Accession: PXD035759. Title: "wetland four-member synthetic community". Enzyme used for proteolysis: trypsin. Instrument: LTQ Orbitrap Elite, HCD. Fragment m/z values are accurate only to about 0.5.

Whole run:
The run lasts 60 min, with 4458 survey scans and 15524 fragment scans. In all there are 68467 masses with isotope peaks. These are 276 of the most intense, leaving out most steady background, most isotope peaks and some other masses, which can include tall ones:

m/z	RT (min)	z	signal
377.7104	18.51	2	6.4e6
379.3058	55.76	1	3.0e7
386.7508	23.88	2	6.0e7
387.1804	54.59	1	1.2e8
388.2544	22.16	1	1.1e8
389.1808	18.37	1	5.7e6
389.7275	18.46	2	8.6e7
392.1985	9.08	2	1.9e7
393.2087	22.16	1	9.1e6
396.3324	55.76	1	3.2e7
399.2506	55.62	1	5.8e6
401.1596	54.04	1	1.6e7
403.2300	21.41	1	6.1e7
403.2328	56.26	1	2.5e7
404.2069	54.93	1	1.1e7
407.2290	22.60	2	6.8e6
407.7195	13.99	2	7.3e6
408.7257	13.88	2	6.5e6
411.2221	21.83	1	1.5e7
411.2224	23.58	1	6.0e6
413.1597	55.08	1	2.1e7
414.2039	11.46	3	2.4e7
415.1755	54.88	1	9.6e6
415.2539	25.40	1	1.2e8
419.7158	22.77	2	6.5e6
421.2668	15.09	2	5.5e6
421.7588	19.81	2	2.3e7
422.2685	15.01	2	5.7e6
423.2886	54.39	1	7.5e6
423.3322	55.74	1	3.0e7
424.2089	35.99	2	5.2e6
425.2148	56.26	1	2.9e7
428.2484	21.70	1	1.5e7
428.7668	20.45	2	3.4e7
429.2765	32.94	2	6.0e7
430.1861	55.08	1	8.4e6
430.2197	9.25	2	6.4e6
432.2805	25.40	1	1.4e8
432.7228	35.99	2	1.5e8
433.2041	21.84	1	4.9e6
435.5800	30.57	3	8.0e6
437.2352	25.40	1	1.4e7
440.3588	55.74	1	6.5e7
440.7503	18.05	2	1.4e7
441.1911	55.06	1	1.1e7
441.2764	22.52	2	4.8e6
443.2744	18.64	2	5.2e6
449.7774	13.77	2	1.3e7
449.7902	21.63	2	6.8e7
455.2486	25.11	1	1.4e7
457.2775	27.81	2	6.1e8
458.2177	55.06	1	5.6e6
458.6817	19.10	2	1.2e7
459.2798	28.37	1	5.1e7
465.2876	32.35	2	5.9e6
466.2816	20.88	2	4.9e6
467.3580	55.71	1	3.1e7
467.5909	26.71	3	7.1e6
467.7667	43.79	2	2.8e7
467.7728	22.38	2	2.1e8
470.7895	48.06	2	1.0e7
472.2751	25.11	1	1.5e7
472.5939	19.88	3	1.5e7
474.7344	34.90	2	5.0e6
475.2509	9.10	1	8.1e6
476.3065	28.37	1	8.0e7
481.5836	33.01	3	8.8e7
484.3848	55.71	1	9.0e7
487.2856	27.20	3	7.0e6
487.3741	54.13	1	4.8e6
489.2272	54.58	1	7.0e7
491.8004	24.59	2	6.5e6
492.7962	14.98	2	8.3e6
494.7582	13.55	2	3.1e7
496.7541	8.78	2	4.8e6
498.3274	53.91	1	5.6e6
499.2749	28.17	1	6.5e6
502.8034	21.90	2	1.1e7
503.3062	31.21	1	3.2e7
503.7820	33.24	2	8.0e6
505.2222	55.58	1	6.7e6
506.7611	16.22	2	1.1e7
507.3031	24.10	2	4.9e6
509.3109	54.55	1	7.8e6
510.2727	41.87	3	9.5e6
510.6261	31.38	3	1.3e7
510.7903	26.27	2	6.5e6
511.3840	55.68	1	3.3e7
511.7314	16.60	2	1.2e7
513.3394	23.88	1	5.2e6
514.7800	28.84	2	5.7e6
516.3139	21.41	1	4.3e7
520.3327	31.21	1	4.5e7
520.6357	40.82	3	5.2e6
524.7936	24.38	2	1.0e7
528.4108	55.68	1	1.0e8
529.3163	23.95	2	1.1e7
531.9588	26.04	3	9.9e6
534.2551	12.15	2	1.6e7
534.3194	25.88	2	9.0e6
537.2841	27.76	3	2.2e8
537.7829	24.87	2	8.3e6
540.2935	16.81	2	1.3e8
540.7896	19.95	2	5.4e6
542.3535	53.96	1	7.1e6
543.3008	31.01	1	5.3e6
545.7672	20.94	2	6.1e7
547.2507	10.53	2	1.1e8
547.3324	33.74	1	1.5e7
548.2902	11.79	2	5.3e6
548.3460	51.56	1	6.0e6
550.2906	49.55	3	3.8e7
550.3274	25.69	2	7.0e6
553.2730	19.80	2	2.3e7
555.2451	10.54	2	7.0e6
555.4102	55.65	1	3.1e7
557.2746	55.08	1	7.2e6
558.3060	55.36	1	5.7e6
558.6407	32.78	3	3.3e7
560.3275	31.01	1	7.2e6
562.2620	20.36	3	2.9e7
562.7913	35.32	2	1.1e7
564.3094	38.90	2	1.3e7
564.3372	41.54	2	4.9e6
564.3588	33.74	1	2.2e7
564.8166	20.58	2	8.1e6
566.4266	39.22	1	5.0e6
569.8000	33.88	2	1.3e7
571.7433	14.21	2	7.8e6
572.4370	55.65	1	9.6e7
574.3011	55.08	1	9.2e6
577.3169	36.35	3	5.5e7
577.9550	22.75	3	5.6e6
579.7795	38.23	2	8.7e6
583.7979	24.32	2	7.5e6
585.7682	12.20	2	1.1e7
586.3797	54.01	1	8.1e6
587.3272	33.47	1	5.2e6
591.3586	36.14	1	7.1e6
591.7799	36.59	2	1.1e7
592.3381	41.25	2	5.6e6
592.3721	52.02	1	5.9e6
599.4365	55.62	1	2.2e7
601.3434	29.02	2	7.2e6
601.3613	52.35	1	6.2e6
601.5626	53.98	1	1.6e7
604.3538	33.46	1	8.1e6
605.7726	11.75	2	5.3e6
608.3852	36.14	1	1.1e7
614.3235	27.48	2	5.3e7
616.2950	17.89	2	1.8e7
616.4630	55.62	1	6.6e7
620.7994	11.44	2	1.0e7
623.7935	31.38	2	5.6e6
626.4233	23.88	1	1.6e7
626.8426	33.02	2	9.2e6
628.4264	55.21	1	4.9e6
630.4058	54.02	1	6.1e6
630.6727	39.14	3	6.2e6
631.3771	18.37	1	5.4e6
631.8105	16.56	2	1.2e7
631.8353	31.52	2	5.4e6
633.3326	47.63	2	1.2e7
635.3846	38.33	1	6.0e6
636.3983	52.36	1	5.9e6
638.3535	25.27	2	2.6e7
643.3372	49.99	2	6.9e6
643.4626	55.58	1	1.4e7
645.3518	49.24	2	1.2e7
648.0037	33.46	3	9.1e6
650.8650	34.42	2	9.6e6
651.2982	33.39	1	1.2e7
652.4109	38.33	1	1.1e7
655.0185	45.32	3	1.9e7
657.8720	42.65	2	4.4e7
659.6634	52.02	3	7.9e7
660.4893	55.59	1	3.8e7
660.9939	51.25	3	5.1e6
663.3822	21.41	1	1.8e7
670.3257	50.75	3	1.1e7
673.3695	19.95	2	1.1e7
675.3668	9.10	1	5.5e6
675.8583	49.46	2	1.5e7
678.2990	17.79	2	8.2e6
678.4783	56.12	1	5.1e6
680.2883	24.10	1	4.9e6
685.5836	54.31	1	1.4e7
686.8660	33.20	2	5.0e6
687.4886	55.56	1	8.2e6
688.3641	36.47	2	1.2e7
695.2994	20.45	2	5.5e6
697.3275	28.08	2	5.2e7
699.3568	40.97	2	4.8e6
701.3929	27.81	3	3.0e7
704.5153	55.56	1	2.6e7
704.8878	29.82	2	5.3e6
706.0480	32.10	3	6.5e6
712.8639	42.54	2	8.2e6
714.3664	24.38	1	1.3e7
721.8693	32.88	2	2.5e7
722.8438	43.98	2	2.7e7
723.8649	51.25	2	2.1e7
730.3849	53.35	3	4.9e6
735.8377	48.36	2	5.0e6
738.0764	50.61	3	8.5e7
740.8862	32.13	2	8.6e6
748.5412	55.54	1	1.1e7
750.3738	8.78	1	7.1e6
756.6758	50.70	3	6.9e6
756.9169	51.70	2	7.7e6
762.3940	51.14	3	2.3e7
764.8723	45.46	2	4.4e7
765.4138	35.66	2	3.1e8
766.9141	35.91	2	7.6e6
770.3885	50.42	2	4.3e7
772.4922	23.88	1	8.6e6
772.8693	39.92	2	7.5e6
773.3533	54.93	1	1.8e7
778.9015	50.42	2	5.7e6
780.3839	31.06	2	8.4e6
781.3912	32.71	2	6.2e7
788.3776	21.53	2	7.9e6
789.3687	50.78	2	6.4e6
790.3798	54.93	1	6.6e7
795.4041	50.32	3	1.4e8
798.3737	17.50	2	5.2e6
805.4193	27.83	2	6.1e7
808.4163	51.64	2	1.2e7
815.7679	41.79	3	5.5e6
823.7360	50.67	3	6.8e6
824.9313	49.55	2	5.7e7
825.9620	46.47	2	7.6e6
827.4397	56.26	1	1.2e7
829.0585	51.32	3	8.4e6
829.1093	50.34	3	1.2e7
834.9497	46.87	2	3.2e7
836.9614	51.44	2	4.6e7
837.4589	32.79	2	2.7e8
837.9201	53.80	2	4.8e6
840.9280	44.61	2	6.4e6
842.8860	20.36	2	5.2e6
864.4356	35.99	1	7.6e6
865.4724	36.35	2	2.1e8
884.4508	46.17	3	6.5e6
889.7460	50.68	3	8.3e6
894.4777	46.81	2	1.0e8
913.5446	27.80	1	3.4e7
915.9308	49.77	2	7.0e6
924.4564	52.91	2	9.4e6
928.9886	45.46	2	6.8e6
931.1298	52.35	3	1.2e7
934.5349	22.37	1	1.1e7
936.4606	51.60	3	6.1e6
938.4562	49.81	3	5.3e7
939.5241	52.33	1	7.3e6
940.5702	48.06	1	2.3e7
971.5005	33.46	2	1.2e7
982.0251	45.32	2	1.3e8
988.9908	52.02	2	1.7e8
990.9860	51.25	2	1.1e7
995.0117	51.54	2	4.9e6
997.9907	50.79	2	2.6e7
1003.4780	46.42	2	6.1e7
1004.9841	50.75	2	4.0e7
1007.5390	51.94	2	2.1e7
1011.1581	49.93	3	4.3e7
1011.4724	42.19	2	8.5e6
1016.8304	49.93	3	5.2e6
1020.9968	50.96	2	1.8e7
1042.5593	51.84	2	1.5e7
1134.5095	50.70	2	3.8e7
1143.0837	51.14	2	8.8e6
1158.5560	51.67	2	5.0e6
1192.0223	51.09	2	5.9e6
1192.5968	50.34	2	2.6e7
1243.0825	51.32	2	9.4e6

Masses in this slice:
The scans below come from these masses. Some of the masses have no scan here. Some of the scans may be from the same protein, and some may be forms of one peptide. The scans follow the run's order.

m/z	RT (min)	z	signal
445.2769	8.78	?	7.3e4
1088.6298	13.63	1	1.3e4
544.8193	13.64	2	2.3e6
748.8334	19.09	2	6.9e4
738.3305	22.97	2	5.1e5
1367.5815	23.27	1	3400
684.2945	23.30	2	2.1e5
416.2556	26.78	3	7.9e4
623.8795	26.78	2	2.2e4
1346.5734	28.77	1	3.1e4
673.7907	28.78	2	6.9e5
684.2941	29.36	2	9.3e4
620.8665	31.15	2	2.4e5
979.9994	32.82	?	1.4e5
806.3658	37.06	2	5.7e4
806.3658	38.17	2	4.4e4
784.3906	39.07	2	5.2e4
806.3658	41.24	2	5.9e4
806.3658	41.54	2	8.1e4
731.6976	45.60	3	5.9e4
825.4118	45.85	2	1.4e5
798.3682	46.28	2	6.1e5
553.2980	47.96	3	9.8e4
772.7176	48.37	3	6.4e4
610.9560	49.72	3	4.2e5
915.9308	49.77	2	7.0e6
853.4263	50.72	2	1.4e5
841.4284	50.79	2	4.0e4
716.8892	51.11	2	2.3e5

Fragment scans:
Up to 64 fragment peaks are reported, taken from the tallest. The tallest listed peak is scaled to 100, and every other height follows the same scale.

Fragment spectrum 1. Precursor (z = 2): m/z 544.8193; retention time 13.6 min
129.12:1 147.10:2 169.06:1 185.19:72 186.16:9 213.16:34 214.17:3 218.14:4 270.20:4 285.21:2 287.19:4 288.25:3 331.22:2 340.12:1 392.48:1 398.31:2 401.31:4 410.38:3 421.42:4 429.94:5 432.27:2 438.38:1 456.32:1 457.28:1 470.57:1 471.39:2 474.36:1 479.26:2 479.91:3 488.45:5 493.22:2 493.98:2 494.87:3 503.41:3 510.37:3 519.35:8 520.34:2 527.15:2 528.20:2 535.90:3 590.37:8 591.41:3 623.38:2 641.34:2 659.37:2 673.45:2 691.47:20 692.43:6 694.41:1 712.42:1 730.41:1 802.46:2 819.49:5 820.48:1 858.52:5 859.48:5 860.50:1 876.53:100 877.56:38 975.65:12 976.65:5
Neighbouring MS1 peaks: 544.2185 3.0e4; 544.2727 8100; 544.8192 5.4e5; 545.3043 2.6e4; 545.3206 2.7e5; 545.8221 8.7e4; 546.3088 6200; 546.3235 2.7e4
Best candidate: IVGQTASTIAK, probability 99%
From: Aldehyde-alcohol dehydrogenase (Ccel_3198, B8I0G2)
Interpreted peaks: y1 = 147.10 | y2 = 218.14 | y3 = 331.22 | y4 = 432.27 | y5 = 519.35 | y6 = 590.37 | y7 = 691.47 | y8 = 819.49 | y8++ = 410.38 | y9 = 876.53 | y10 = 975.65 | y10++ = 488.45 | b2 = 213.16 | b3 = 270.20 | b4 = 398.31 | y9-H2O = 858.52 | y9-NH3 = 859.48 | a2 = 185.19 | p-H2O++ = 535.90 | y5 iso1 = 520.34 | y6 iso1 = 591.41 | y7 iso1 = 692.43 | y8 iso1 = 820.48 | y9-NH3 iso1 = 860.50 | y9 iso1 = 877.56 | y10 iso1 = 976.65

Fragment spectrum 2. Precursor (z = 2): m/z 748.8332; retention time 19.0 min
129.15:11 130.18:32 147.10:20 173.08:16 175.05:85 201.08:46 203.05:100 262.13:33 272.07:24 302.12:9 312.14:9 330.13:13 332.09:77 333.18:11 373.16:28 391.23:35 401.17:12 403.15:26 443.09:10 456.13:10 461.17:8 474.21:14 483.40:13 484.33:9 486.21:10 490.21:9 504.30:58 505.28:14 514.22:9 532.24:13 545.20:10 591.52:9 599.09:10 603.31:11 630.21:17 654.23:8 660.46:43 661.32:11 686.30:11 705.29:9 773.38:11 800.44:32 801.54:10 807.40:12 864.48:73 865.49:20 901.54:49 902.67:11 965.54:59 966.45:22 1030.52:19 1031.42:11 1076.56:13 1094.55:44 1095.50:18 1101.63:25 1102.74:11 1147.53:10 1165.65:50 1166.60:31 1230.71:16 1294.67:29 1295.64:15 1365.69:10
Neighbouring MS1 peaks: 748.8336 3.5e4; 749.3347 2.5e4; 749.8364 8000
Best candidate: MAQ[Deamidated]AETGM[Oxidation]GVIEDK, probability 99%
From: Aldehyde-alcohol dehydrogenase (Ccel_3198, B8I0G2)
Interpreted peaks: y1 = 147.10 | y2 = 262.13 | y3 = 391.23 | y4 = 504.30 | y5 = 603.31 | y6 = 660.46 | y7 = 807.40 | y8 = 864.48 | y9 = 965.54 | y9++ = 483.40 | y10 = 1094.55 | y11 = 1165.65 | y12 = 1294.67 | y13 = 1365.69 | b2 = 203.05 | b3 = 332.09 | b4 = 403.15 | b5 = 532.24 | y1-H2O = 129.15 | y3-H2O = 373.16 | y4-H2O = 486.21 | y10-H2O = 1076.56 | y11-H2O = 1147.53 | b5-H2O = 514.22 | a2 = 175.05 | y4 iso1 = 505.28 | y6 iso1 = 661.32 | y8 iso1 = 865.49 | y9 iso1 = 966.45 | y10 iso1 = 1095.50 | y11 iso1 = 1166.60 | y12 iso1 = 1295.64

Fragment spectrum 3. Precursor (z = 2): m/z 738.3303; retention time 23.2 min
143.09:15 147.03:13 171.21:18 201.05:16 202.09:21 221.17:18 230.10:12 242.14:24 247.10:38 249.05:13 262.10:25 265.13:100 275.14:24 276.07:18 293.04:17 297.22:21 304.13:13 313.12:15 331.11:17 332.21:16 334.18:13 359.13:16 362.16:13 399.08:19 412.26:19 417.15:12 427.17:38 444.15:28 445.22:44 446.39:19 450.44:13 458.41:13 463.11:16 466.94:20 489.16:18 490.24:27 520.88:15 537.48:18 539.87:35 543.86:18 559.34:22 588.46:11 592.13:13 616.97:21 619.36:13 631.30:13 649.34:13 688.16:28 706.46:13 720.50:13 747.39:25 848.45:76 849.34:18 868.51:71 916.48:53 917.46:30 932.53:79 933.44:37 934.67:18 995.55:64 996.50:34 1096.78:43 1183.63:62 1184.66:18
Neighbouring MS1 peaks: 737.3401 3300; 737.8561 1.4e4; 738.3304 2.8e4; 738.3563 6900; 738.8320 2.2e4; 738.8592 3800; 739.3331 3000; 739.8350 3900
Best candidate: EYSTFTQEQ[Deamidated]VDK, probability 85% or EYSTFTQ[Deamidated]EQVDK, probability 10%
The site of the modification is ambiguous.
From: Aldehyde-alcohol dehydrogenase (Ccel_3198, B8I0G2)
Interpreted peaks for the leading candidate: y1 = 147.03 | y2 = 262.10 | y4 = 490.24 | y5 = 619.36 | y6 = 747.39 | y7 = 848.45 | y8 = 995.55 | y10 = 1183.63 | b2 = 293.04 | b2-H2O = 275.14 | b3-H2O = 362.16 | a2 = 265.13 | y7 iso1 = 849.34 | y8 iso1 = 996.50 | y10 iso1 = 1184.66

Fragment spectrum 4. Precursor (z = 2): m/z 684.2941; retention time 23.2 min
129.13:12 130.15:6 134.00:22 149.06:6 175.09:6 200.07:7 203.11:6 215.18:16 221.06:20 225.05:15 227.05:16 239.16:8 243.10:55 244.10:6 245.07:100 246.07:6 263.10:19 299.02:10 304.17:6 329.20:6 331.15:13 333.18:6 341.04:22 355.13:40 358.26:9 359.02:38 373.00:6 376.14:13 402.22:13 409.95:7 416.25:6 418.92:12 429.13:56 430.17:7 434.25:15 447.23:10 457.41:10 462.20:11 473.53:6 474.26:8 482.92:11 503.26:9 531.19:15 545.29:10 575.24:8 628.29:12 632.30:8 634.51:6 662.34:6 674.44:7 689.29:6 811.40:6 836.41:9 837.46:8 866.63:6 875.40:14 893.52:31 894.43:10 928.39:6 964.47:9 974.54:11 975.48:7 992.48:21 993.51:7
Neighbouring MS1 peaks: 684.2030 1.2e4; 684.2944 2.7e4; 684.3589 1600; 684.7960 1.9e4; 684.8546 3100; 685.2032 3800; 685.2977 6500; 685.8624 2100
Best candidate: MAQAETGM[Oxidation]GVIED, probability 99%
From: Aldehyde-alcohol dehydrogenase (Ccel_3198, B8I0G2)
Interpreted peaks: y1 = 134.00 | y2 = 263.10 | y3 = 376.14 | b2 = 203.11 | b3 = 331.15 | b4 = 402.22 | b5 = 531.19 | b6 = 632.30 | b7 = 689.29 | b8 = 836.41 | b9 = 893.52 | b10 = 992.48 | y2-H2O = 245.07 | y3-H2O = 358.26 | b9-H2O = 875.40 | a2 = 175.09 | a5 = 503.26 | a10 = 964.47 | b9 iso1 = 894.43 | b10 iso1 = 993.51

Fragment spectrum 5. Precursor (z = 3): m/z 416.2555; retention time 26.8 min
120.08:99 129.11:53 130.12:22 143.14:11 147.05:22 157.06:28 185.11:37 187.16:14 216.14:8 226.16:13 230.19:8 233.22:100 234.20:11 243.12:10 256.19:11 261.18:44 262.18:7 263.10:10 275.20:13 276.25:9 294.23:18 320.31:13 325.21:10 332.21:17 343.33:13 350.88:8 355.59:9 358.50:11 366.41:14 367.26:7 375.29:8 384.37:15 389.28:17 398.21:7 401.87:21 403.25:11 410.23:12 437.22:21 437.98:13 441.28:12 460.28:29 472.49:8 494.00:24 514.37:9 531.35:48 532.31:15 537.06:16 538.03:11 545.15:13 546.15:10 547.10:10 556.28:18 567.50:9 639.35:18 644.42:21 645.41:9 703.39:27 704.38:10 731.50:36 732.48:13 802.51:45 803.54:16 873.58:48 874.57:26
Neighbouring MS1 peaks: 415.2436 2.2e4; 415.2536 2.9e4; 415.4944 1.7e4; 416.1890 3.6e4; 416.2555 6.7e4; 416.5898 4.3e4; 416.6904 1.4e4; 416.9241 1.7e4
Best candidate: IFLAASLAANKK, probability 99%
From: Aldehyde-alcohol dehydrogenase (Ccel_3198, B8I0G2)
Interpreted peaks: y1 = 147.05 | y2 = 275.20 | y3 = 389.28 | y4 = 460.28 | y5 = 531.35 | y6 = 644.42 | y7 = 731.50 | y7++ = 366.41 | y8 = 802.51 | y8++ = 401.87 | y9 = 873.58 | y9++ = 437.22 | y10++ = 494.00 | y11++ = 567.50 | b2 = 261.18 | y1-H2O = 129.11 | y5-NH3 = 514.37 | a2 = 233.22 | Imm-F = 120.08 | y5 iso1 = 532.31 | y6 iso1 = 645.41 | y7 iso1 = 732.48 | y8 iso1 = 803.54 | y9 iso1 = 874.57

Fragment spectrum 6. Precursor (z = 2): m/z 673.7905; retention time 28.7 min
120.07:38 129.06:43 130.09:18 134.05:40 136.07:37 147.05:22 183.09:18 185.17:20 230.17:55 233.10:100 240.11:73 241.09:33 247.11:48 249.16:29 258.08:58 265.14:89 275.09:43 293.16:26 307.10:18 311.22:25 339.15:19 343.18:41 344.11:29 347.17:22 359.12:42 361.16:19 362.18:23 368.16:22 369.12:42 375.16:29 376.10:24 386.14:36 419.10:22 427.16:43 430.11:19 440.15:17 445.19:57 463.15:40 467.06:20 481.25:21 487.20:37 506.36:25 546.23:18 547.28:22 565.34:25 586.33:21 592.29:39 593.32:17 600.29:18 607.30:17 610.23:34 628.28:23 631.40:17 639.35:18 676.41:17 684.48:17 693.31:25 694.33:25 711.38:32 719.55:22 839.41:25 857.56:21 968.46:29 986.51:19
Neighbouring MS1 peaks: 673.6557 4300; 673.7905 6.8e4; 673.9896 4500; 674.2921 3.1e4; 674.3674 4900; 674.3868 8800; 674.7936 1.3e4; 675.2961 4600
Relative to scan 3, this peptide measures about 129.08 Da lighter. The peaks in common include scan 3's b2. Shifted by that mass: that scan's y4 to 361.16 (y3 here), y7 to 719.55 (y6 here).
Best candidate: EYSTFTQEQVD, probability 99%
From: Aldehyde-alcohol dehydrogenase (Ccel_3198, B8I0G2)
Interpreted peaks: y1 = 134.05 | y2 = 233.10 | y3 = 361.16 | y6 = 719.55 | b2 = 293.16 | b4 = 481.25 | b5 = 628.28 | b7 = 857.56 | b8 = 986.51 | b2-H2O = 275.09 | b3-H2O = 362.18 | b4-H2O = 463.15 | b5-H2O = 610.23 | b7-H2O = 839.41 | b8-H2O = 968.46 | a2 = 265.14 | y5-H2O or a5 = 600.29 | Imm-F = 120.07 | Imm-Y = 136.07

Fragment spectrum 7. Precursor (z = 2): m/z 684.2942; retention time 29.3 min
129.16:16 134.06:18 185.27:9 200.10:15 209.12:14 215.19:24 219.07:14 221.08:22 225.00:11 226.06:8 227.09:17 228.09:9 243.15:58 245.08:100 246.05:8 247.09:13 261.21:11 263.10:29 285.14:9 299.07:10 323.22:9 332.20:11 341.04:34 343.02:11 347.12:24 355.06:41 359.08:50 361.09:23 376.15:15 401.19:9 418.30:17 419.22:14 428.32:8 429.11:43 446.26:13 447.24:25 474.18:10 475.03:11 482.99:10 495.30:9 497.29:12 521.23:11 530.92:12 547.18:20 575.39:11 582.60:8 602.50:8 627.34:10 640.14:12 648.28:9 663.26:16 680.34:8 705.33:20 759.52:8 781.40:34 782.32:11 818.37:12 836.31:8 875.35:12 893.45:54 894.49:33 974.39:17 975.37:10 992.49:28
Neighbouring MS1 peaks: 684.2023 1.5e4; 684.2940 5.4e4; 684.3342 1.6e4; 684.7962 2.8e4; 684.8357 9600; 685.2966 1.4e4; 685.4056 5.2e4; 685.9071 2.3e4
Same precursor as scan 4, but 6 min later. A modification may sit on another residue here, which would move the fragments between the two sites. Shared peaks include scan 4's b8, b9, b10, y1, y2 and y3.
Best candidate: M[Oxidation]AQAETGMGVIED, probability 99%
From: Aldehyde-alcohol dehydrogenase (Ccel_3198, B8I0G2)
Interpreted peaks: y1 = 134.06 | y2 = 263.10 | y3 = 376.15 | y6 = 663.26 | b2 = 219.07 | b3 = 347.12 | b4 = 418.30 | b5 = 547.18 | b6 = 648.28 | b7 = 705.33 | b8 = 836.31 | b9 = 893.45 | b10 = 992.49 | y2-H2O = 245.08 | b4-NH3 = 401.19 | b8-H2O = 818.37 | b9-H2O = 875.35 | b10-H2O = 974.39 | b9 iso1 = 894.49

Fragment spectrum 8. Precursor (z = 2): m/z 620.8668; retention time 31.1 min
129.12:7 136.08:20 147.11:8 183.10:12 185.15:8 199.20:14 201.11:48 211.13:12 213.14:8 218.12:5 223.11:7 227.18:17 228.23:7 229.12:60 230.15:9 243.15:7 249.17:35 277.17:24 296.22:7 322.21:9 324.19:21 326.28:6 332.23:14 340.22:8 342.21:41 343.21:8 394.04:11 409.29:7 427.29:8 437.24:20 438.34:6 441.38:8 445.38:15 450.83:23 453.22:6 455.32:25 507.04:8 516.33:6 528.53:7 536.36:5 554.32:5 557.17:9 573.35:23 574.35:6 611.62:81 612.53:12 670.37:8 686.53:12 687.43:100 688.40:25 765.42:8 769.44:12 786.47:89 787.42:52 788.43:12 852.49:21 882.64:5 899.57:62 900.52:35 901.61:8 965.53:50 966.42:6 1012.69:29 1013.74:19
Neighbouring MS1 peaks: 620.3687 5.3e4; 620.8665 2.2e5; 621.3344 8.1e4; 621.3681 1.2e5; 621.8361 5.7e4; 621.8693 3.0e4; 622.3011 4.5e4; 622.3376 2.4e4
Best candidate: EVILVNGALNAK, probability 99%
From: Aldehyde-alcohol dehydrogenase (Ccel_3198, B8I0G2)
Interpreted peaks: y1 = 147.11 | y2 = 218.12 | y3 = 332.23 | y4 = 445.38 | y5 = 516.33 | y6 = 573.35 | y7 = 687.43 | y8 = 786.47 | y8++ = 394.04 | y9 = 899.57 | y10 = 1012.69 | y10++ = 507.04 | b2 = 229.12 | b3 = 342.21 | b4 = 455.32 | b5 = 554.32 | y1-H2O = 129.12 | y7-NH3 = 670.37 | y8-NH3 = 769.44 | y9-NH3 = 882.64 | b2-H2O = 211.13 | b3-H2O = 324.19 | b4-H2O = 437.24 | b5-H2O = 536.36 | a2 = 201.11 | p-H2O++ = 611.62 | y6 iso1 = 574.35 | y7 iso1 = 688.40 | y8 iso1 = 787.42 | y9 iso1 = 900.52 | y10 iso1 = 1013.74

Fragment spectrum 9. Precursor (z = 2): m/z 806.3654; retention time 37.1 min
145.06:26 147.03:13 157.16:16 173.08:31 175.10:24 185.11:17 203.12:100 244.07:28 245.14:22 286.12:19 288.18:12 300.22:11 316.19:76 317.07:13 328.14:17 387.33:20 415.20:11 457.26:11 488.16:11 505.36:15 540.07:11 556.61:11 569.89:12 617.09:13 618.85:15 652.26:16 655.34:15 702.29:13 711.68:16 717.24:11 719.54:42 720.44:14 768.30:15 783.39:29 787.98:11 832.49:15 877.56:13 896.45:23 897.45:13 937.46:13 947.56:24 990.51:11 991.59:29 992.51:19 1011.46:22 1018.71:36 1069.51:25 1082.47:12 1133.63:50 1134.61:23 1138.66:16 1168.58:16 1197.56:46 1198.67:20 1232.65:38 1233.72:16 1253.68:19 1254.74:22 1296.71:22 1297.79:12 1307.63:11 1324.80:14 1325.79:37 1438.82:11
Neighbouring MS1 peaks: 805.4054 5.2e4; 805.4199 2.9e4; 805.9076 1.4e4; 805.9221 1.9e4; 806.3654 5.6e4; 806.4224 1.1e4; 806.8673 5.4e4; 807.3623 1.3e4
Best candidate: MAIVDADLMM[Oxidation]NM[Oxidation]PK, probability 95% or MAIVDADLM[Oxidation]MNM[Oxidation]PK, probability 5%
The site of the modification is ambiguous.
From: Aldehyde-alcohol dehydrogenase (Ccel_3198, B8I0G2)
Interpreted peaks for the leading candidate: y1 = 147.03 | y2 = 244.07 | y4 = 505.36 | y5 = 652.26 | y6 = 783.39 | y7 = 896.45 | y8 = 1011.46 | y9 = 1082.47 | y10 = 1197.56 | y11 = 1296.71 | b2 = 203.12 | b3 = 316.19 | b4 = 415.20 | b2-H2O = 185.11 | a2 = 175.10 | a3 = 288.18 | a4 = 387.33 | y7 iso1 = 897.45 | y10 iso1 = 1198.67 | y11 iso1 = 1297.79

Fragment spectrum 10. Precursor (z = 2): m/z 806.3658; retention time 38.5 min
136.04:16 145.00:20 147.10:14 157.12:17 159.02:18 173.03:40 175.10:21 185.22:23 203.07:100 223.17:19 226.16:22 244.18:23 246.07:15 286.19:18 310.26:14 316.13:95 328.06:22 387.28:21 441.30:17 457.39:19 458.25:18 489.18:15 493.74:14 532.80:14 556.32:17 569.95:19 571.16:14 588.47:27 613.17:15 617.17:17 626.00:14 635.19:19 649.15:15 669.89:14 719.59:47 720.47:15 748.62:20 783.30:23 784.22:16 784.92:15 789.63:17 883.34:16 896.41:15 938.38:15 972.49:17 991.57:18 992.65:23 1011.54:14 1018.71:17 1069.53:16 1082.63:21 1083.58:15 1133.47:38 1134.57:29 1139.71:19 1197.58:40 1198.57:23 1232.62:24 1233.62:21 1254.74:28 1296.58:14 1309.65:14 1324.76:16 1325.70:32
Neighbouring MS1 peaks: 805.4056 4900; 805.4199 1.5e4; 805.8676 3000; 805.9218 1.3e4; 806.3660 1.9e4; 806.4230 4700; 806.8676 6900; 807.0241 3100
The same precursor as scan 9. A modification may sit on another residue here, which would move the fragments between the two sites. Recurring here: that scan's b3, y1, y2, y6, y7, y8, y10 and y11.
Best candidate: MAIVDADLM[Oxidation]M[Oxidation]NMPK, probability 70% or MAIVDADLMM[Oxidation]NM[Oxidation]PK, probability 15% or MAIVDADLM[Oxidation]MNM[Oxidation]PK, probability 10%
The site of the modification is ambiguous.
From: Aldehyde-alcohol dehydrogenase (Ccel_3198, B8I0G2)
Interpreted peaks for the leading candidate: y1 = 147.10 | y2 = 244.18 | y4 = 489.18 | y6 = 783.30 | y7 = 896.41 | y8 = 1011.54 | y10 = 1197.58 | y11 = 1296.58 | b2 = 203.07 | b3 = 316.13 | y2-H2O = 226.16 | a2 = 175.10 | a4 = 387.28 | y10 iso1 = 1198.57

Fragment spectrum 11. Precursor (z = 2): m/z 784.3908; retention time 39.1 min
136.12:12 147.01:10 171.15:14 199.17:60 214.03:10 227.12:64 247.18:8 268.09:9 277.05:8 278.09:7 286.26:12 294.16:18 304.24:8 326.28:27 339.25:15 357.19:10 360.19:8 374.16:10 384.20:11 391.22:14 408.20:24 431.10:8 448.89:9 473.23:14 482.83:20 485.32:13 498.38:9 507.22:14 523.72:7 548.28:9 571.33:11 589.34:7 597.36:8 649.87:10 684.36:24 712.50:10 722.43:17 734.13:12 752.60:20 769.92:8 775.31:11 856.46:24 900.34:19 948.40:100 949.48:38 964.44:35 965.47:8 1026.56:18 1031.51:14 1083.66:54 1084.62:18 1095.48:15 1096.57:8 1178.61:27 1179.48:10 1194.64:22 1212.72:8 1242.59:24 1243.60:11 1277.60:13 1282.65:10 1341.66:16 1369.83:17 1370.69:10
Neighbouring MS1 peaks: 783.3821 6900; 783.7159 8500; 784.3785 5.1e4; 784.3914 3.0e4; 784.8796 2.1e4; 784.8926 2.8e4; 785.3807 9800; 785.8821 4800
Best candidate: TPSAQGGIGDLYNFK, probability 99%
From: Aldehyde-alcohol dehydrogenase (Ccel_3198, B8I0G2)
Interpreted peaks: y1 = 147.01 | y2 = 294.16 | y3 = 408.20 | y4 = 571.33 | y5 = 684.36 | y7 = 856.46 | y9 = 1026.56 | y10 = 1083.66 | y12 = 1282.65 | y13 = 1369.83 | y14++ = 734.13 | b2 = 199.17 | b3 = 286.26 | b4 = 357.19 | b5 = 485.32 | b8 = 712.50 | y3-NH3 = 391.22 | y11-NH3 = 1194.64 | b3-H2O = 268.09 | b4-H2O = 339.25 | a2 = 171.15 | p-H2O++ = 775.31 | Imm-Y = 136.12 | y10 iso1 = 1084.62 | y13 iso1 = 1370.69

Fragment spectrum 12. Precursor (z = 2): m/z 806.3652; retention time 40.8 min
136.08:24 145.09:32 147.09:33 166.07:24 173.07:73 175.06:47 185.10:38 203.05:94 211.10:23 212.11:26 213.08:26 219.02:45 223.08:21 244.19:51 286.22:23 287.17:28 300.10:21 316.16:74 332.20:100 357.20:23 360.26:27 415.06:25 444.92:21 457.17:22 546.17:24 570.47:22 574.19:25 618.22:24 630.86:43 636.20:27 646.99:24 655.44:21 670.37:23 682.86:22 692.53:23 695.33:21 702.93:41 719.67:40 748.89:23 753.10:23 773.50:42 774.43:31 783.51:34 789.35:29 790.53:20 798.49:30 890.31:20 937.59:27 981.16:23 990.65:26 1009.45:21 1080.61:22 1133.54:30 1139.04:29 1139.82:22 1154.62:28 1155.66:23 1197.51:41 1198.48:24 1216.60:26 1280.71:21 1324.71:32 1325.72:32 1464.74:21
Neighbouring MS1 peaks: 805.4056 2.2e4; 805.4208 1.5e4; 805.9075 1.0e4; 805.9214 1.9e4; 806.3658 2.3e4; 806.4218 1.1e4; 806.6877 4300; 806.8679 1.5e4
Same precursor as scan 9, but 4 min later. A modification may sit on another residue here, which would move the fragments between the two sites. Shared peaks include that scan's b2, b3, y1, y2, y6 and y10.
Best candidate: MAIVDADLM[Oxidation]M[Oxidation]NMPK, probability 60% or MAIVDADLM[Oxidation]MNM[Oxidation]PK, probability 35%
The site of the modification is ambiguous.
From: Aldehyde-alcohol dehydrogenase (Ccel_3198, B8I0G2)
Interpreted peaks for the leading candidate: y1 = 147.09 | y2 = 244.19 | y5 = 636.20 | y6 = 783.51 | y10 = 1197.51 | b2 = 203.05 | b3 = 316.16 | y3-H2O = 357.20 | y5-H2O = 618.22 | b2-H2O = 185.10 | a2 = 175.06 | y10 iso1 = 1198.48

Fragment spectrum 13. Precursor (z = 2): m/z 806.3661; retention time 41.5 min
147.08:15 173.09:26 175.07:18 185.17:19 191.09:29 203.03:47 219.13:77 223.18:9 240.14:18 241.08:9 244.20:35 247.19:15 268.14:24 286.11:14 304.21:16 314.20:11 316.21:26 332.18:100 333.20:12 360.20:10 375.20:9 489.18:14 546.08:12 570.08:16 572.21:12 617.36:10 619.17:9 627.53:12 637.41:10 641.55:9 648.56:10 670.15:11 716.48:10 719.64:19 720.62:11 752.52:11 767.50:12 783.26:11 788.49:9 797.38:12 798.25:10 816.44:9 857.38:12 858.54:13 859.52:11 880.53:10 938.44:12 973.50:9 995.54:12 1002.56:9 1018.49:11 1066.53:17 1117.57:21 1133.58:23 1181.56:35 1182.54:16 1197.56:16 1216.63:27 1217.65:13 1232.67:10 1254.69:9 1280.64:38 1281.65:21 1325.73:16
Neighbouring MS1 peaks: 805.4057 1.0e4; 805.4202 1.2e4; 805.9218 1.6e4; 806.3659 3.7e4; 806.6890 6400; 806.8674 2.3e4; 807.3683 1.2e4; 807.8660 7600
Best candidate: M[Oxidation]AIVDADLMM[Oxidation]NMPK, probability 50% or M[Oxidation]AIVDADLM[Oxidation]MNMPK, probability 45%
The site of the modification is ambiguous.
From: Aldehyde-alcohol dehydrogenase (Ccel_3198, B8I0G2)
Interpreted peaks for the leading candidate: y1 = 147.08 | y2 = 244.20 | y3 = 375.20 | y6 = 767.50 | y7 = 880.53 | y8 = 995.54 | y9 = 1066.53 | y10 = 1181.56 | y11 = 1280.64 | b2 = 219.13 | b3 = 332.18 | b6 = 617.36 | b3-H2O = 314.20 | a2 = 191.09 | a3 = 304.21 | p-H2O++ = 797.38 | y10 iso1 = 1182.54 | y11 iso1 = 1281.65

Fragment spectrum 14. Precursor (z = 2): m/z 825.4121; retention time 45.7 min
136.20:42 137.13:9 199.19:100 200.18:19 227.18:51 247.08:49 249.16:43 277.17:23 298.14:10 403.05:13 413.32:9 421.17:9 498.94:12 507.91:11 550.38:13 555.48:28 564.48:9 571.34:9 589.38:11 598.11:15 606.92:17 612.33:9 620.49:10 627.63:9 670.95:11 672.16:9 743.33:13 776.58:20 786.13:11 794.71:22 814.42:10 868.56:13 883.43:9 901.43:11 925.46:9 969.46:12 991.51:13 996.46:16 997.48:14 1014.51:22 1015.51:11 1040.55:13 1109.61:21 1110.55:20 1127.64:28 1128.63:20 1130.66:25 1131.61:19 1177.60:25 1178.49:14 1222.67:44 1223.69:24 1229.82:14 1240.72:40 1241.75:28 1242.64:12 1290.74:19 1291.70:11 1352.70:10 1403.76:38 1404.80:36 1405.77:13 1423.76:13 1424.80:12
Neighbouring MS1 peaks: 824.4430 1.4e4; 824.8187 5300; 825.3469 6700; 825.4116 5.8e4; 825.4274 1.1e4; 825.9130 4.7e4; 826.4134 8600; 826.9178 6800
Best candidate: LIADGGFGHTASLYID, probability 99%
From: Aldehyde-alcohol dehydrogenase (Ccel_3198, B8I0G2)
Interpreted peaks: y2 = 247.08 | y13 = 1352.70 | y14 = 1423.76 | b2 = 227.18 | b3 = 298.14 | b4 = 413.32 | b9 = 868.56 | b10 = 969.46 | b11 = 1040.55 | b12 = 1127.64 | b12++ = 564.48 | b13 = 1240.72 | b14 = 1403.76 | b12-H2O = 1109.61 | b13-H2O = 1222.67 | a2 = 199.19 | Imm-Y = 136.20 | b12 iso1 = 1128.63 | b13-H2O iso1 = 1223.69 | b13 iso1 = 1241.75 | b14 iso1 = 1404.80 | y14 iso1 = 1424.80

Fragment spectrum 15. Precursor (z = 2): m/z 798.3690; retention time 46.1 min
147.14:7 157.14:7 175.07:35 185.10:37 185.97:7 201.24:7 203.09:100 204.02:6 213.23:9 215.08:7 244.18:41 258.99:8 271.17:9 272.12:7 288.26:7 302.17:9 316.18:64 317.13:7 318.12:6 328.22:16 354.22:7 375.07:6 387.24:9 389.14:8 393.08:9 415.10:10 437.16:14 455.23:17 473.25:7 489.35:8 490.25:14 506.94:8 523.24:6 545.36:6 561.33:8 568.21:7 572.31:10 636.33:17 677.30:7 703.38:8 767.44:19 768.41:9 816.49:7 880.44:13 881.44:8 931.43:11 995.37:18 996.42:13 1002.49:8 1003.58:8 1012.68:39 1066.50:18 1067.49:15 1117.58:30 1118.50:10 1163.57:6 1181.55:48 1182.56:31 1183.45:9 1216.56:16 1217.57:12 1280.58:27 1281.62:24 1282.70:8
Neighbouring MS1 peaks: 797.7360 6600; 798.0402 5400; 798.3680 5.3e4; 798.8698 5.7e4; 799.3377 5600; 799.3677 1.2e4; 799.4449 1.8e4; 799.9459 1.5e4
Compared with scan 9, the neutral mass is about 15.99 Da lighter. Recurring here: that scan's b2, b3, y1 and y2. Shifted by that mass: scan 9's y4 to 489.35, y5 to 636.33, y6 to 767.44, y7 to 880.44, y8 to 995.37.
Best candidate: MAIVDADLMM[Oxidation]NMPK, probability 90%
From: Aldehyde-alcohol dehydrogenase (Ccel_3198, B8I0G2)
Interpreted peaks: y1 = 147.14 | y2 = 244.18 | y4 = 489.35 | y5 = 636.33 | y6 = 767.44 | y7 = 880.44 | y8 = 995.37 | y9 = 1066.50 | y10 = 1181.55 | y11 = 1280.58 | b2 = 203.09 | b3 = 316.18 | y10-H2O = 1163.57 | b2-H2O = 185.10 | a2 = 175.07 | a3 = 288.26 | a4 = 387.24 | y6 iso1 = 768.41 | y7 iso1 = 881.44 | y8 iso1 = 996.42 | y9 iso1 = 1067.49 | y10 iso1 = 1182.56 | y11 iso1 = 1281.62

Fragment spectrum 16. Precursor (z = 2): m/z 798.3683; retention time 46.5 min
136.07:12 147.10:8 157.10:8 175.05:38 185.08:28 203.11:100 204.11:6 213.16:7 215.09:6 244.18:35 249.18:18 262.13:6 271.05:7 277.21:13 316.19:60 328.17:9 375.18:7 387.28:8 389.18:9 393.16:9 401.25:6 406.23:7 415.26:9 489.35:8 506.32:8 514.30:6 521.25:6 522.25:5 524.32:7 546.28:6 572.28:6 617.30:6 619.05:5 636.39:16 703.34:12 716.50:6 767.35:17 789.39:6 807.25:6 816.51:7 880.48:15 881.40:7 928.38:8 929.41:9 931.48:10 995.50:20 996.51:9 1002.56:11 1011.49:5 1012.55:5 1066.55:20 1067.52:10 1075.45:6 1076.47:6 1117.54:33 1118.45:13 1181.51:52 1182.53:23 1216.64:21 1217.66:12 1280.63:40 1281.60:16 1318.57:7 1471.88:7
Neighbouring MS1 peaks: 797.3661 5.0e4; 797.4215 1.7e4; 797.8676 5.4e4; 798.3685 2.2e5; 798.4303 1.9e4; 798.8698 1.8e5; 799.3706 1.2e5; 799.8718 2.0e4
Same precursor as scan 15 and at about the same time. The peaks in common include scan 15's y4, y5, y6, y7, y8, y9, y10 and y11.
Best candidate: MAIVDADLMM[Oxidation]NMPK, probability 90%
From: Aldehyde-alcohol dehydrogenase (Ccel_3198, B8I0G2)
Interpreted peaks: y1 = 147.10 | y2 = 244.18 | y3 = 375.18 | y4 = 489.35 | y5 = 636.39 | y6 = 767.35 | y7 = 880.48 | y8 = 995.50 | y9 = 1066.55 | y10 = 1181.51 | y11 = 1280.63 | b2 = 203.11 | b3 = 316.19 | b4 = 415.26 | b7 = 716.50 | b2-H2O = 185.08 | a2 = 175.05 | a4 = 387.28 | p-H2O++ = 789.39 | y7 iso1 = 881.40 | y8 iso1 = 996.51 | y9 iso1 = 1067.52 | y10 iso1 = 1182.53 | y11 iso1 = 1281.60

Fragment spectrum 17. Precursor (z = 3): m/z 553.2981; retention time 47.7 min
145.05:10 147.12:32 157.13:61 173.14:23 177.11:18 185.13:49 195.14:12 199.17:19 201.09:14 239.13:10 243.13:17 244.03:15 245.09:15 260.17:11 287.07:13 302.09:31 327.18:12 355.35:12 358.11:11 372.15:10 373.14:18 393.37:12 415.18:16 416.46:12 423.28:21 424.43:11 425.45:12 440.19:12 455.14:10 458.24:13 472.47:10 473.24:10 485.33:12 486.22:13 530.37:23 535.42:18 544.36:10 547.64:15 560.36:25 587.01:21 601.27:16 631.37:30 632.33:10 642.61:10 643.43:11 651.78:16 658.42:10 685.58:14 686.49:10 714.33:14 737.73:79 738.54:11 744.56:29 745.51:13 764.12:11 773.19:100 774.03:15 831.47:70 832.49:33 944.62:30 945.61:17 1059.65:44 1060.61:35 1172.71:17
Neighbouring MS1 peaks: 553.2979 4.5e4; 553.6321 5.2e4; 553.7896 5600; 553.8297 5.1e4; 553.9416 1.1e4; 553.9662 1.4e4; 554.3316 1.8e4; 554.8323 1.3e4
Best candidate: IAGDELDISIAHYIK, probability 99%
From: Cell shape-determining protein MreB (mreB, B8I6P9)
Interpreted peaks: y1 = 147.12 | y2 = 260.17 | y3 = 423.28 | y4 = 560.36 | y5 = 631.37 | y6 = 744.56 | y7 = 831.47 | y7++ = 416.46 | y8 = 944.62 | y9 = 1059.65 | y9++ = 530.37 | y10 = 1172.71 | y10++ = 587.01 | y13++ = 737.73 | y14++ = 773.19 | b2 = 185.13 | b5 = 486.22 | b7 = 714.33 | a2 = 157.13 | p-H2O+++ = 547.64 | y5 iso1 = 632.33 | y6 iso1 = 745.51 | y7 iso1 = 832.49 | y8 iso1 = 945.61 | y9 iso1 = 1060.61

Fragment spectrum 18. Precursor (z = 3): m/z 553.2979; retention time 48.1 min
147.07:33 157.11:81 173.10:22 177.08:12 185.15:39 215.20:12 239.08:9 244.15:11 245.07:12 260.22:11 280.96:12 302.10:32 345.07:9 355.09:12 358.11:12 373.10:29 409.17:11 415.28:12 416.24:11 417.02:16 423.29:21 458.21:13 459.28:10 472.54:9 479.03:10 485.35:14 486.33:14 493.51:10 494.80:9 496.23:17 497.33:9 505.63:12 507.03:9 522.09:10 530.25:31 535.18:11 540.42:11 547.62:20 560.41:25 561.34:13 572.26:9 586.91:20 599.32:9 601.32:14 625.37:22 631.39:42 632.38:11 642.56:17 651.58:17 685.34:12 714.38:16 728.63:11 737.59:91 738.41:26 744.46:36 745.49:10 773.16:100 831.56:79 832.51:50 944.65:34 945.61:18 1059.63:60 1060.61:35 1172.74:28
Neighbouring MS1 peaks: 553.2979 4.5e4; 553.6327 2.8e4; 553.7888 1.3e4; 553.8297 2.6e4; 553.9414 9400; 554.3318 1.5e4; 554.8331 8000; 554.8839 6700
Same precursor as scan 17 and at about the same time. Shared peaks include scan 17's y7, y8, y9, y9++, y10, y10++, y13++ and y14++.
Best candidate: IAGDELDISIAHYIK, probability 99%
From: Cell shape-determining protein MreB (mreB, B8I6P9)
Interpreted peaks: y1 = 147.07 | y2 = 260.22 | y3 = 423.29 | y4 = 560.41 | y5 = 631.39 | y6 = 744.46 | y7 = 831.56 | y8 = 944.65 | y9 = 1059.63 | y9++ = 530.25 | y10 = 1172.74 | y10++ = 586.91 | y11++ = 651.58 | y13++ = 737.59 | y14++ = 773.16 | b2 = 185.15 | b6 = 599.32 | b7 = 714.38 | y11-H2O++ = 642.56 | a2 = 157.11 | p-H2O+++ = 547.62 | y4 iso1 = 561.34 | y5 iso1 = 632.38 | y6 iso1 = 745.49 | y7 iso1 = 832.51 | y8 iso1 = 945.61 | y9 iso1 = 1060.61

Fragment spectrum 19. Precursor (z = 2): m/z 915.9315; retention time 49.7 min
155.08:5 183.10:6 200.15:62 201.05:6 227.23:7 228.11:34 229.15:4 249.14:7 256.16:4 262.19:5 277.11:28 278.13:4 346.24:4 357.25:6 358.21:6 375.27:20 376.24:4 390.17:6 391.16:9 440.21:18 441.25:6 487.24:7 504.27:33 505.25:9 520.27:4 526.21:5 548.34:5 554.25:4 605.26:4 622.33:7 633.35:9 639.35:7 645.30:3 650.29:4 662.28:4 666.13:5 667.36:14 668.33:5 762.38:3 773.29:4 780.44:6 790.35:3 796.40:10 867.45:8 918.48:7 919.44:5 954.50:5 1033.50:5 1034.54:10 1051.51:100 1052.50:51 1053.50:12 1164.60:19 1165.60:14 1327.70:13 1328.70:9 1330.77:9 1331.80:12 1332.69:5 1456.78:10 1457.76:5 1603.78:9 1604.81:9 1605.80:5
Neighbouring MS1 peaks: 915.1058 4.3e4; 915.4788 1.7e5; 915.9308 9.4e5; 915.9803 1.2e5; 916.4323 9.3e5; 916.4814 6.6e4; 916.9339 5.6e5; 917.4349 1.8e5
Best candidate: NIFEYLPSAYENGAKD, probability 99%
From: Aldehyde-alcohol dehydrogenase (Ccel_3198, B8I0G2)
Interpreted peaks: y2 = 262.19 | y4 = 390.17 | y6 = 633.35 | y7 = 796.40 | y8 = 867.45 | y9 = 954.50 | y10 = 1051.51 | y10++ = 526.21 | y11 = 1164.60 | y13 = 1456.78 | y14 = 1603.78 | b2 = 228.11 | b3 = 375.27 | b5 = 667.36 | b6 = 780.44 | y10-H2O = 1033.50 | y10-NH3 = 1034.54 | b3-H2O = 357.25 | b5-NH3 = 650.29 | b6-H2O = 762.38 | a2 = 200.15 | a5 = 639.35 | y5 or b4 = 504.27 | y12 or b11 = 1327.70 | b3 iso1 = 376.24 | b5 iso1 = 668.33 | y10 iso1 = 1052.50 | y11 iso1 = 1165.60 | y13 iso1 = 1457.76 | y14 iso1 = 1604.81

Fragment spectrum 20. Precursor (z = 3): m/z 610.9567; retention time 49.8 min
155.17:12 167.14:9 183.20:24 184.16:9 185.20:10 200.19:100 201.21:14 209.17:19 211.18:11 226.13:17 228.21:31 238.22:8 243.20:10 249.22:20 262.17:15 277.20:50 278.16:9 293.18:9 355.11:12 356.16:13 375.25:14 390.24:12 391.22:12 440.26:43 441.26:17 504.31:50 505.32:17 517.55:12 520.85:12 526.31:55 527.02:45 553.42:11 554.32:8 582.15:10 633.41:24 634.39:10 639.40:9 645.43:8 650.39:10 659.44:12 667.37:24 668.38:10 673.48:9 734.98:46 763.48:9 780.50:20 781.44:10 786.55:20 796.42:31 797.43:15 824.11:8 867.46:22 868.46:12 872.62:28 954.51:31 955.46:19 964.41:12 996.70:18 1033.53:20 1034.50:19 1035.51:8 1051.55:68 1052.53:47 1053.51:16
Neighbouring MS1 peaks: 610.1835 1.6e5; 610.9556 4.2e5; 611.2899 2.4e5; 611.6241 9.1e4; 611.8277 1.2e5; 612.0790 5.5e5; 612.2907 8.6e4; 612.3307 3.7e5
Same neutral mass as scan 19, in a different charge state and at about the same time. The peaks in common include that scan's y2, y4, y6, y7, y8, y9, y10 and y10++.
Best candidate: NIFEYLPSAYENGAKD, probability 99%
From: Aldehyde-alcohol dehydrogenase (Ccel_3198, B8I0G2)
Interpreted peaks: y2 = 262.17 | y3++ = 167.14 | y4 = 390.24 | y6 = 633.41 | y7 = 796.42 | y8 = 867.46 | y9 = 954.51 | y10 = 1051.55 | y10++ = 526.31 | b2 = 228.21 | b3 = 375.25 | b5 = 667.37 | b6 = 780.50 | y10-H2O = 1033.53 | b2-NH3 = 211.18 | b5-NH3 = 650.39 | b6-NH3 = 763.48 | a2 = 200.19 | a5 = 639.40 | y5 or b4 = 504.31 | y6 iso1 = 634.39 | b5 iso1 = 668.38 | b6 iso1 = 781.44 | y7 iso1 = 797.43 | y8 iso1 = 868.46 | y9 iso1 = 955.46 | y10 iso1 = 1052.53

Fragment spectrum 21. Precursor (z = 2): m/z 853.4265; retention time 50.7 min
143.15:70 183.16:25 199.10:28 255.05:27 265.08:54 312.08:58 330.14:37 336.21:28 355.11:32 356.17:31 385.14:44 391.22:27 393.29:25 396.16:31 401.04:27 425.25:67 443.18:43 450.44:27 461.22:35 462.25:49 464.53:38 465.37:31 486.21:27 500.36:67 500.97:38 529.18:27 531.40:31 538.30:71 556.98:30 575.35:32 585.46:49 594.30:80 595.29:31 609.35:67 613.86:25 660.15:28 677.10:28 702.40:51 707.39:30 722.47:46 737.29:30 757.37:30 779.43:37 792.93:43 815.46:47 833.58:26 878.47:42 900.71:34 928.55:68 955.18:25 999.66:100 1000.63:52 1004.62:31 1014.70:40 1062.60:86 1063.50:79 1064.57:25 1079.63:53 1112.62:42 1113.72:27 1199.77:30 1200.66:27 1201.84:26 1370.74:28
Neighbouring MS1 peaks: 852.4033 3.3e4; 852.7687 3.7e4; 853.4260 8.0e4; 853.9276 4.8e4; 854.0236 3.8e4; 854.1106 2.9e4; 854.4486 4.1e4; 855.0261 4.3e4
Best candidate: DFKPDVIIAIGGGSAMD, probability 99%
From: Aldehyde-alcohol dehydrogenase (Ccel_3198, B8I0G2)
Interpreted peaks: y2 = 265.08 | y3 = 336.21 | y7 = 594.30 | y8 = 707.39 | y11 = 1004.62 | y15++ = 722.47 | b3 = 391.22 | b6 = 702.40 | b7 = 815.46 | b8 = 928.55 | b9 = 999.66 | b9++ = 500.36 | b10 = 1112.62 | b10++ = 556.98 | b12++ = 613.86 | b14 = 1370.74 | a5 = 575.35 | y7 iso1 = 595.29 | b9 iso1 = 1000.63 | b10 iso1 = 1113.72

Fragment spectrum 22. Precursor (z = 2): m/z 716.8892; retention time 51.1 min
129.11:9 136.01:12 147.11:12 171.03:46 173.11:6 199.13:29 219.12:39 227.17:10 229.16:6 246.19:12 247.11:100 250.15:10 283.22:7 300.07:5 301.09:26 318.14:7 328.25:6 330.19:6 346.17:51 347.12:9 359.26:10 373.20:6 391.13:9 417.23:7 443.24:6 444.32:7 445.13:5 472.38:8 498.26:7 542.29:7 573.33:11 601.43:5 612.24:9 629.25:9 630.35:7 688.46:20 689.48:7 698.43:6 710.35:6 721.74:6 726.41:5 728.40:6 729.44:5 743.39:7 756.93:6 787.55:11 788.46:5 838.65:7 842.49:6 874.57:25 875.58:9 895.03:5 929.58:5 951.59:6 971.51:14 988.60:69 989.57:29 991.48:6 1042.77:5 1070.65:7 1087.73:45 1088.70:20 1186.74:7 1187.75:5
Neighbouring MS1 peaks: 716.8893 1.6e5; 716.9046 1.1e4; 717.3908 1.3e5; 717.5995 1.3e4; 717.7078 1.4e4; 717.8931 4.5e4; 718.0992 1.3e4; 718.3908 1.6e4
Best candidate: N[Deamidated]MVVNSVDTLLVK, probability 98%
From: Aldehyde-alcohol dehydrogenase (Ccel_3198, B8I0G2)
Interpreted peaks: y1 = 147.11 | y2 = 246.19 | y3 = 359.26 | y4 = 472.38 | y5 = 573.33 | y6 = 688.46 | y7 = 787.55 | y8 = 874.57 | y9 = 988.60 | y10 = 1087.73 | y11 = 1186.74 | b2 = 247.11 | b3 = 346.17 | y1-H2O = 129.11 | y9-NH3 = 971.51 | y10-NH3 = 1070.65 | b3-H2O = 328.25 | b5-NH3 = 542.29 | b6-NH3 = 629.25 | b7-NH3 = 728.40 | b8-H2O = 842.49 | a2 = 219.12 | a3 = 318.14 | a4 = 417.23 | y6 iso1 = 689.48 | y7 iso1 = 788.46 | y8 iso1 = 875.58 | y9 iso1 = 989.57 | y10 iso1 = 1088.70

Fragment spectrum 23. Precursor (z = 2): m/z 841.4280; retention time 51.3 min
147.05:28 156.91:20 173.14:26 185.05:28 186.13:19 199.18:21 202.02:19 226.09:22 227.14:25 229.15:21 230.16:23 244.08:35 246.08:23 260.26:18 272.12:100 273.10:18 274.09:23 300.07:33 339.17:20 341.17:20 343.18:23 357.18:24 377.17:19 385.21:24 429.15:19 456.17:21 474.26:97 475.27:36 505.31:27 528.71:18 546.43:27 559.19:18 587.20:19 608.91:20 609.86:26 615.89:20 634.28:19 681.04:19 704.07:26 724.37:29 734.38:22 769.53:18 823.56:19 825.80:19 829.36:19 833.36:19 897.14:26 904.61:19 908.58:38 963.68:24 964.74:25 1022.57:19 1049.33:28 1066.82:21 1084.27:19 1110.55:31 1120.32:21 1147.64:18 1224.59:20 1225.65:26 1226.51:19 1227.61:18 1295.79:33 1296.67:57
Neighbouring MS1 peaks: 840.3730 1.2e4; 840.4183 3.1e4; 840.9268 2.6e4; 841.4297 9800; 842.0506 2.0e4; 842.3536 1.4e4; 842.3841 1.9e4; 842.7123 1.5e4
Best candidate: DGVIADFDITQNMIK at M+2, probability 65% or DGVIADFDITQ[Deamidated]NMIK at M+1, probability 20% or another sequence or form, probability 15%
The extra dalton could be deamidation or an isotope peak.
From: Cell shape-determining protein MreB (mreB, B8I6P9)
Interpreted peaks for the leading candidate: y1 = 147.05 | y2 = 260.26 | y4 = 505.31 | y6 = 734.38 | y10 = 1224.59 | y11 = 1295.79 | b2 = 173.14 | b3 = 272.12 | b4 = 385.21 | b5 = 456.17 | b8 = 833.36 | a3 = 244.08 | a4 = 357.18

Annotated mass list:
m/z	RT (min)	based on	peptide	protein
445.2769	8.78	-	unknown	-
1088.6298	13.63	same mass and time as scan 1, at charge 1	IVGQTASTIAK	Aldehyde-alcohol dehydrogenase (B8I0G2)
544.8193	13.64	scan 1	IVGQTASTIAK	Aldehyde-alcohol dehydrogenase (B8I0G2)
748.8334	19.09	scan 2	MAQ[Deamidated]AETGM[Oxidation]GVIEDK	Aldehyde-alcohol dehydrogenase (B8I0G2)
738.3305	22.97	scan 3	EYSTFTQEQ[Deamidated]VDK (site uncertain)	Aldehyde-alcohol dehydrogenase (B8I0G2)
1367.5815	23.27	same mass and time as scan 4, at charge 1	MAQAETGM[Oxidation]GVIED	Aldehyde-alcohol dehydrogenase (B8I0G2)
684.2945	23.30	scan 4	MAQAETGM[Oxidation]GVIED	Aldehyde-alcohol dehydrogenase (B8I0G2)
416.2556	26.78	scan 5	IFLAASLAANKK	Aldehyde-alcohol dehydrogenase (B8I0G2)
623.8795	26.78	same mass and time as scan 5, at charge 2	IFLAASLAANKK	Aldehyde-alcohol dehydrogenase (B8I0G2)
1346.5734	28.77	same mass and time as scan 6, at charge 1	EYSTFTQEQVD	Aldehyde-alcohol dehydrogenase (B8I0G2)
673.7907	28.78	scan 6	EYSTFTQEQVD	Aldehyde-alcohol dehydrogenase (B8I0G2)
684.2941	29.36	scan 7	M[Oxidation]AQAETGMGVIED	Aldehyde-alcohol dehydrogenase (B8I0G2)
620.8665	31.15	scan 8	EVILVNGALNAK	Aldehyde-alcohol dehydrogenase (B8I0G2)
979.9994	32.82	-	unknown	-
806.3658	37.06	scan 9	MAIVDADLMM[Oxidation]NM[Oxidation]PK (site uncertain)	Aldehyde-alcohol dehydrogenase (B8I0G2)
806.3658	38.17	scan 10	MAIVDADLM[Oxidation]M[Oxidation]NMPK (site uncertain)	Aldehyde-alcohol dehydrogenase (B8I0G2)
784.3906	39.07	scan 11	TPSAQGGIGDLYNFK	Aldehyde-alcohol dehydrogenase (B8I0G2)
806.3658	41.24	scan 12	MAIVDADLM[Oxidation]M[Oxidation]NMPK (site uncertain)	Aldehyde-alcohol dehydrogenase (B8I0G2)
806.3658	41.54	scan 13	M[Oxidation]AIVDADLMM[Oxidation]NMPK (site uncertain)	Aldehyde-alcohol dehydrogenase (B8I0G2)
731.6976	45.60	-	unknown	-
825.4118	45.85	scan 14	LIADGGFGHTASLYID	Aldehyde-alcohol dehydrogenase (B8I0G2)
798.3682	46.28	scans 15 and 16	MAIVDADLMM[Oxidation]NMPK	Aldehyde-alcohol dehydrogenase (B8I0G2)
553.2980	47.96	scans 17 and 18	IAGDELDISIAHYIK	mreB
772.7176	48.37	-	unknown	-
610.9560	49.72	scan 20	NIFEYLPSAYENGAKD	Aldehyde-alcohol dehydrogenase (B8I0G2)
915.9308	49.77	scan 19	NIFEYLPSAYENGAKD	Aldehyde-alcohol dehydrogenase (B8I0G2)
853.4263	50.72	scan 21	DFKPDVIIAIGGGSAMD	Aldehyde-alcohol dehydrogenase (B8I0G2)
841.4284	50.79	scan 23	DGVIADFDITQNMIK at M+2 (uncertain)	mreB
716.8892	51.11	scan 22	N[Deamidated]MVVNSVDTLLVK	Aldehyde-alcohol dehydrogenase (B8I0G2)

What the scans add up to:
- Scans 1, 2, 3, 4, 5, 6, 7, 8, 9, 10, 11, 12, 13, 14, 15, 16, 19, 20, 21 and 22: 13 peptides of Aldehyde-alcohol dehydrogenase (Ccel_3198, B8I0G2). These scans cover residues 5-17, 27-50, 57-70, 287-309, 362-377, 401-415, 538-554, 635-648 and 685-700 of its 867 residues.
- Scans 17, 18 and 23: 2 peptides of Cell shape-determining protein MreB (mreB, B8I6P9). These scans cover residues 69-83 and 179-193 of its 340 residues.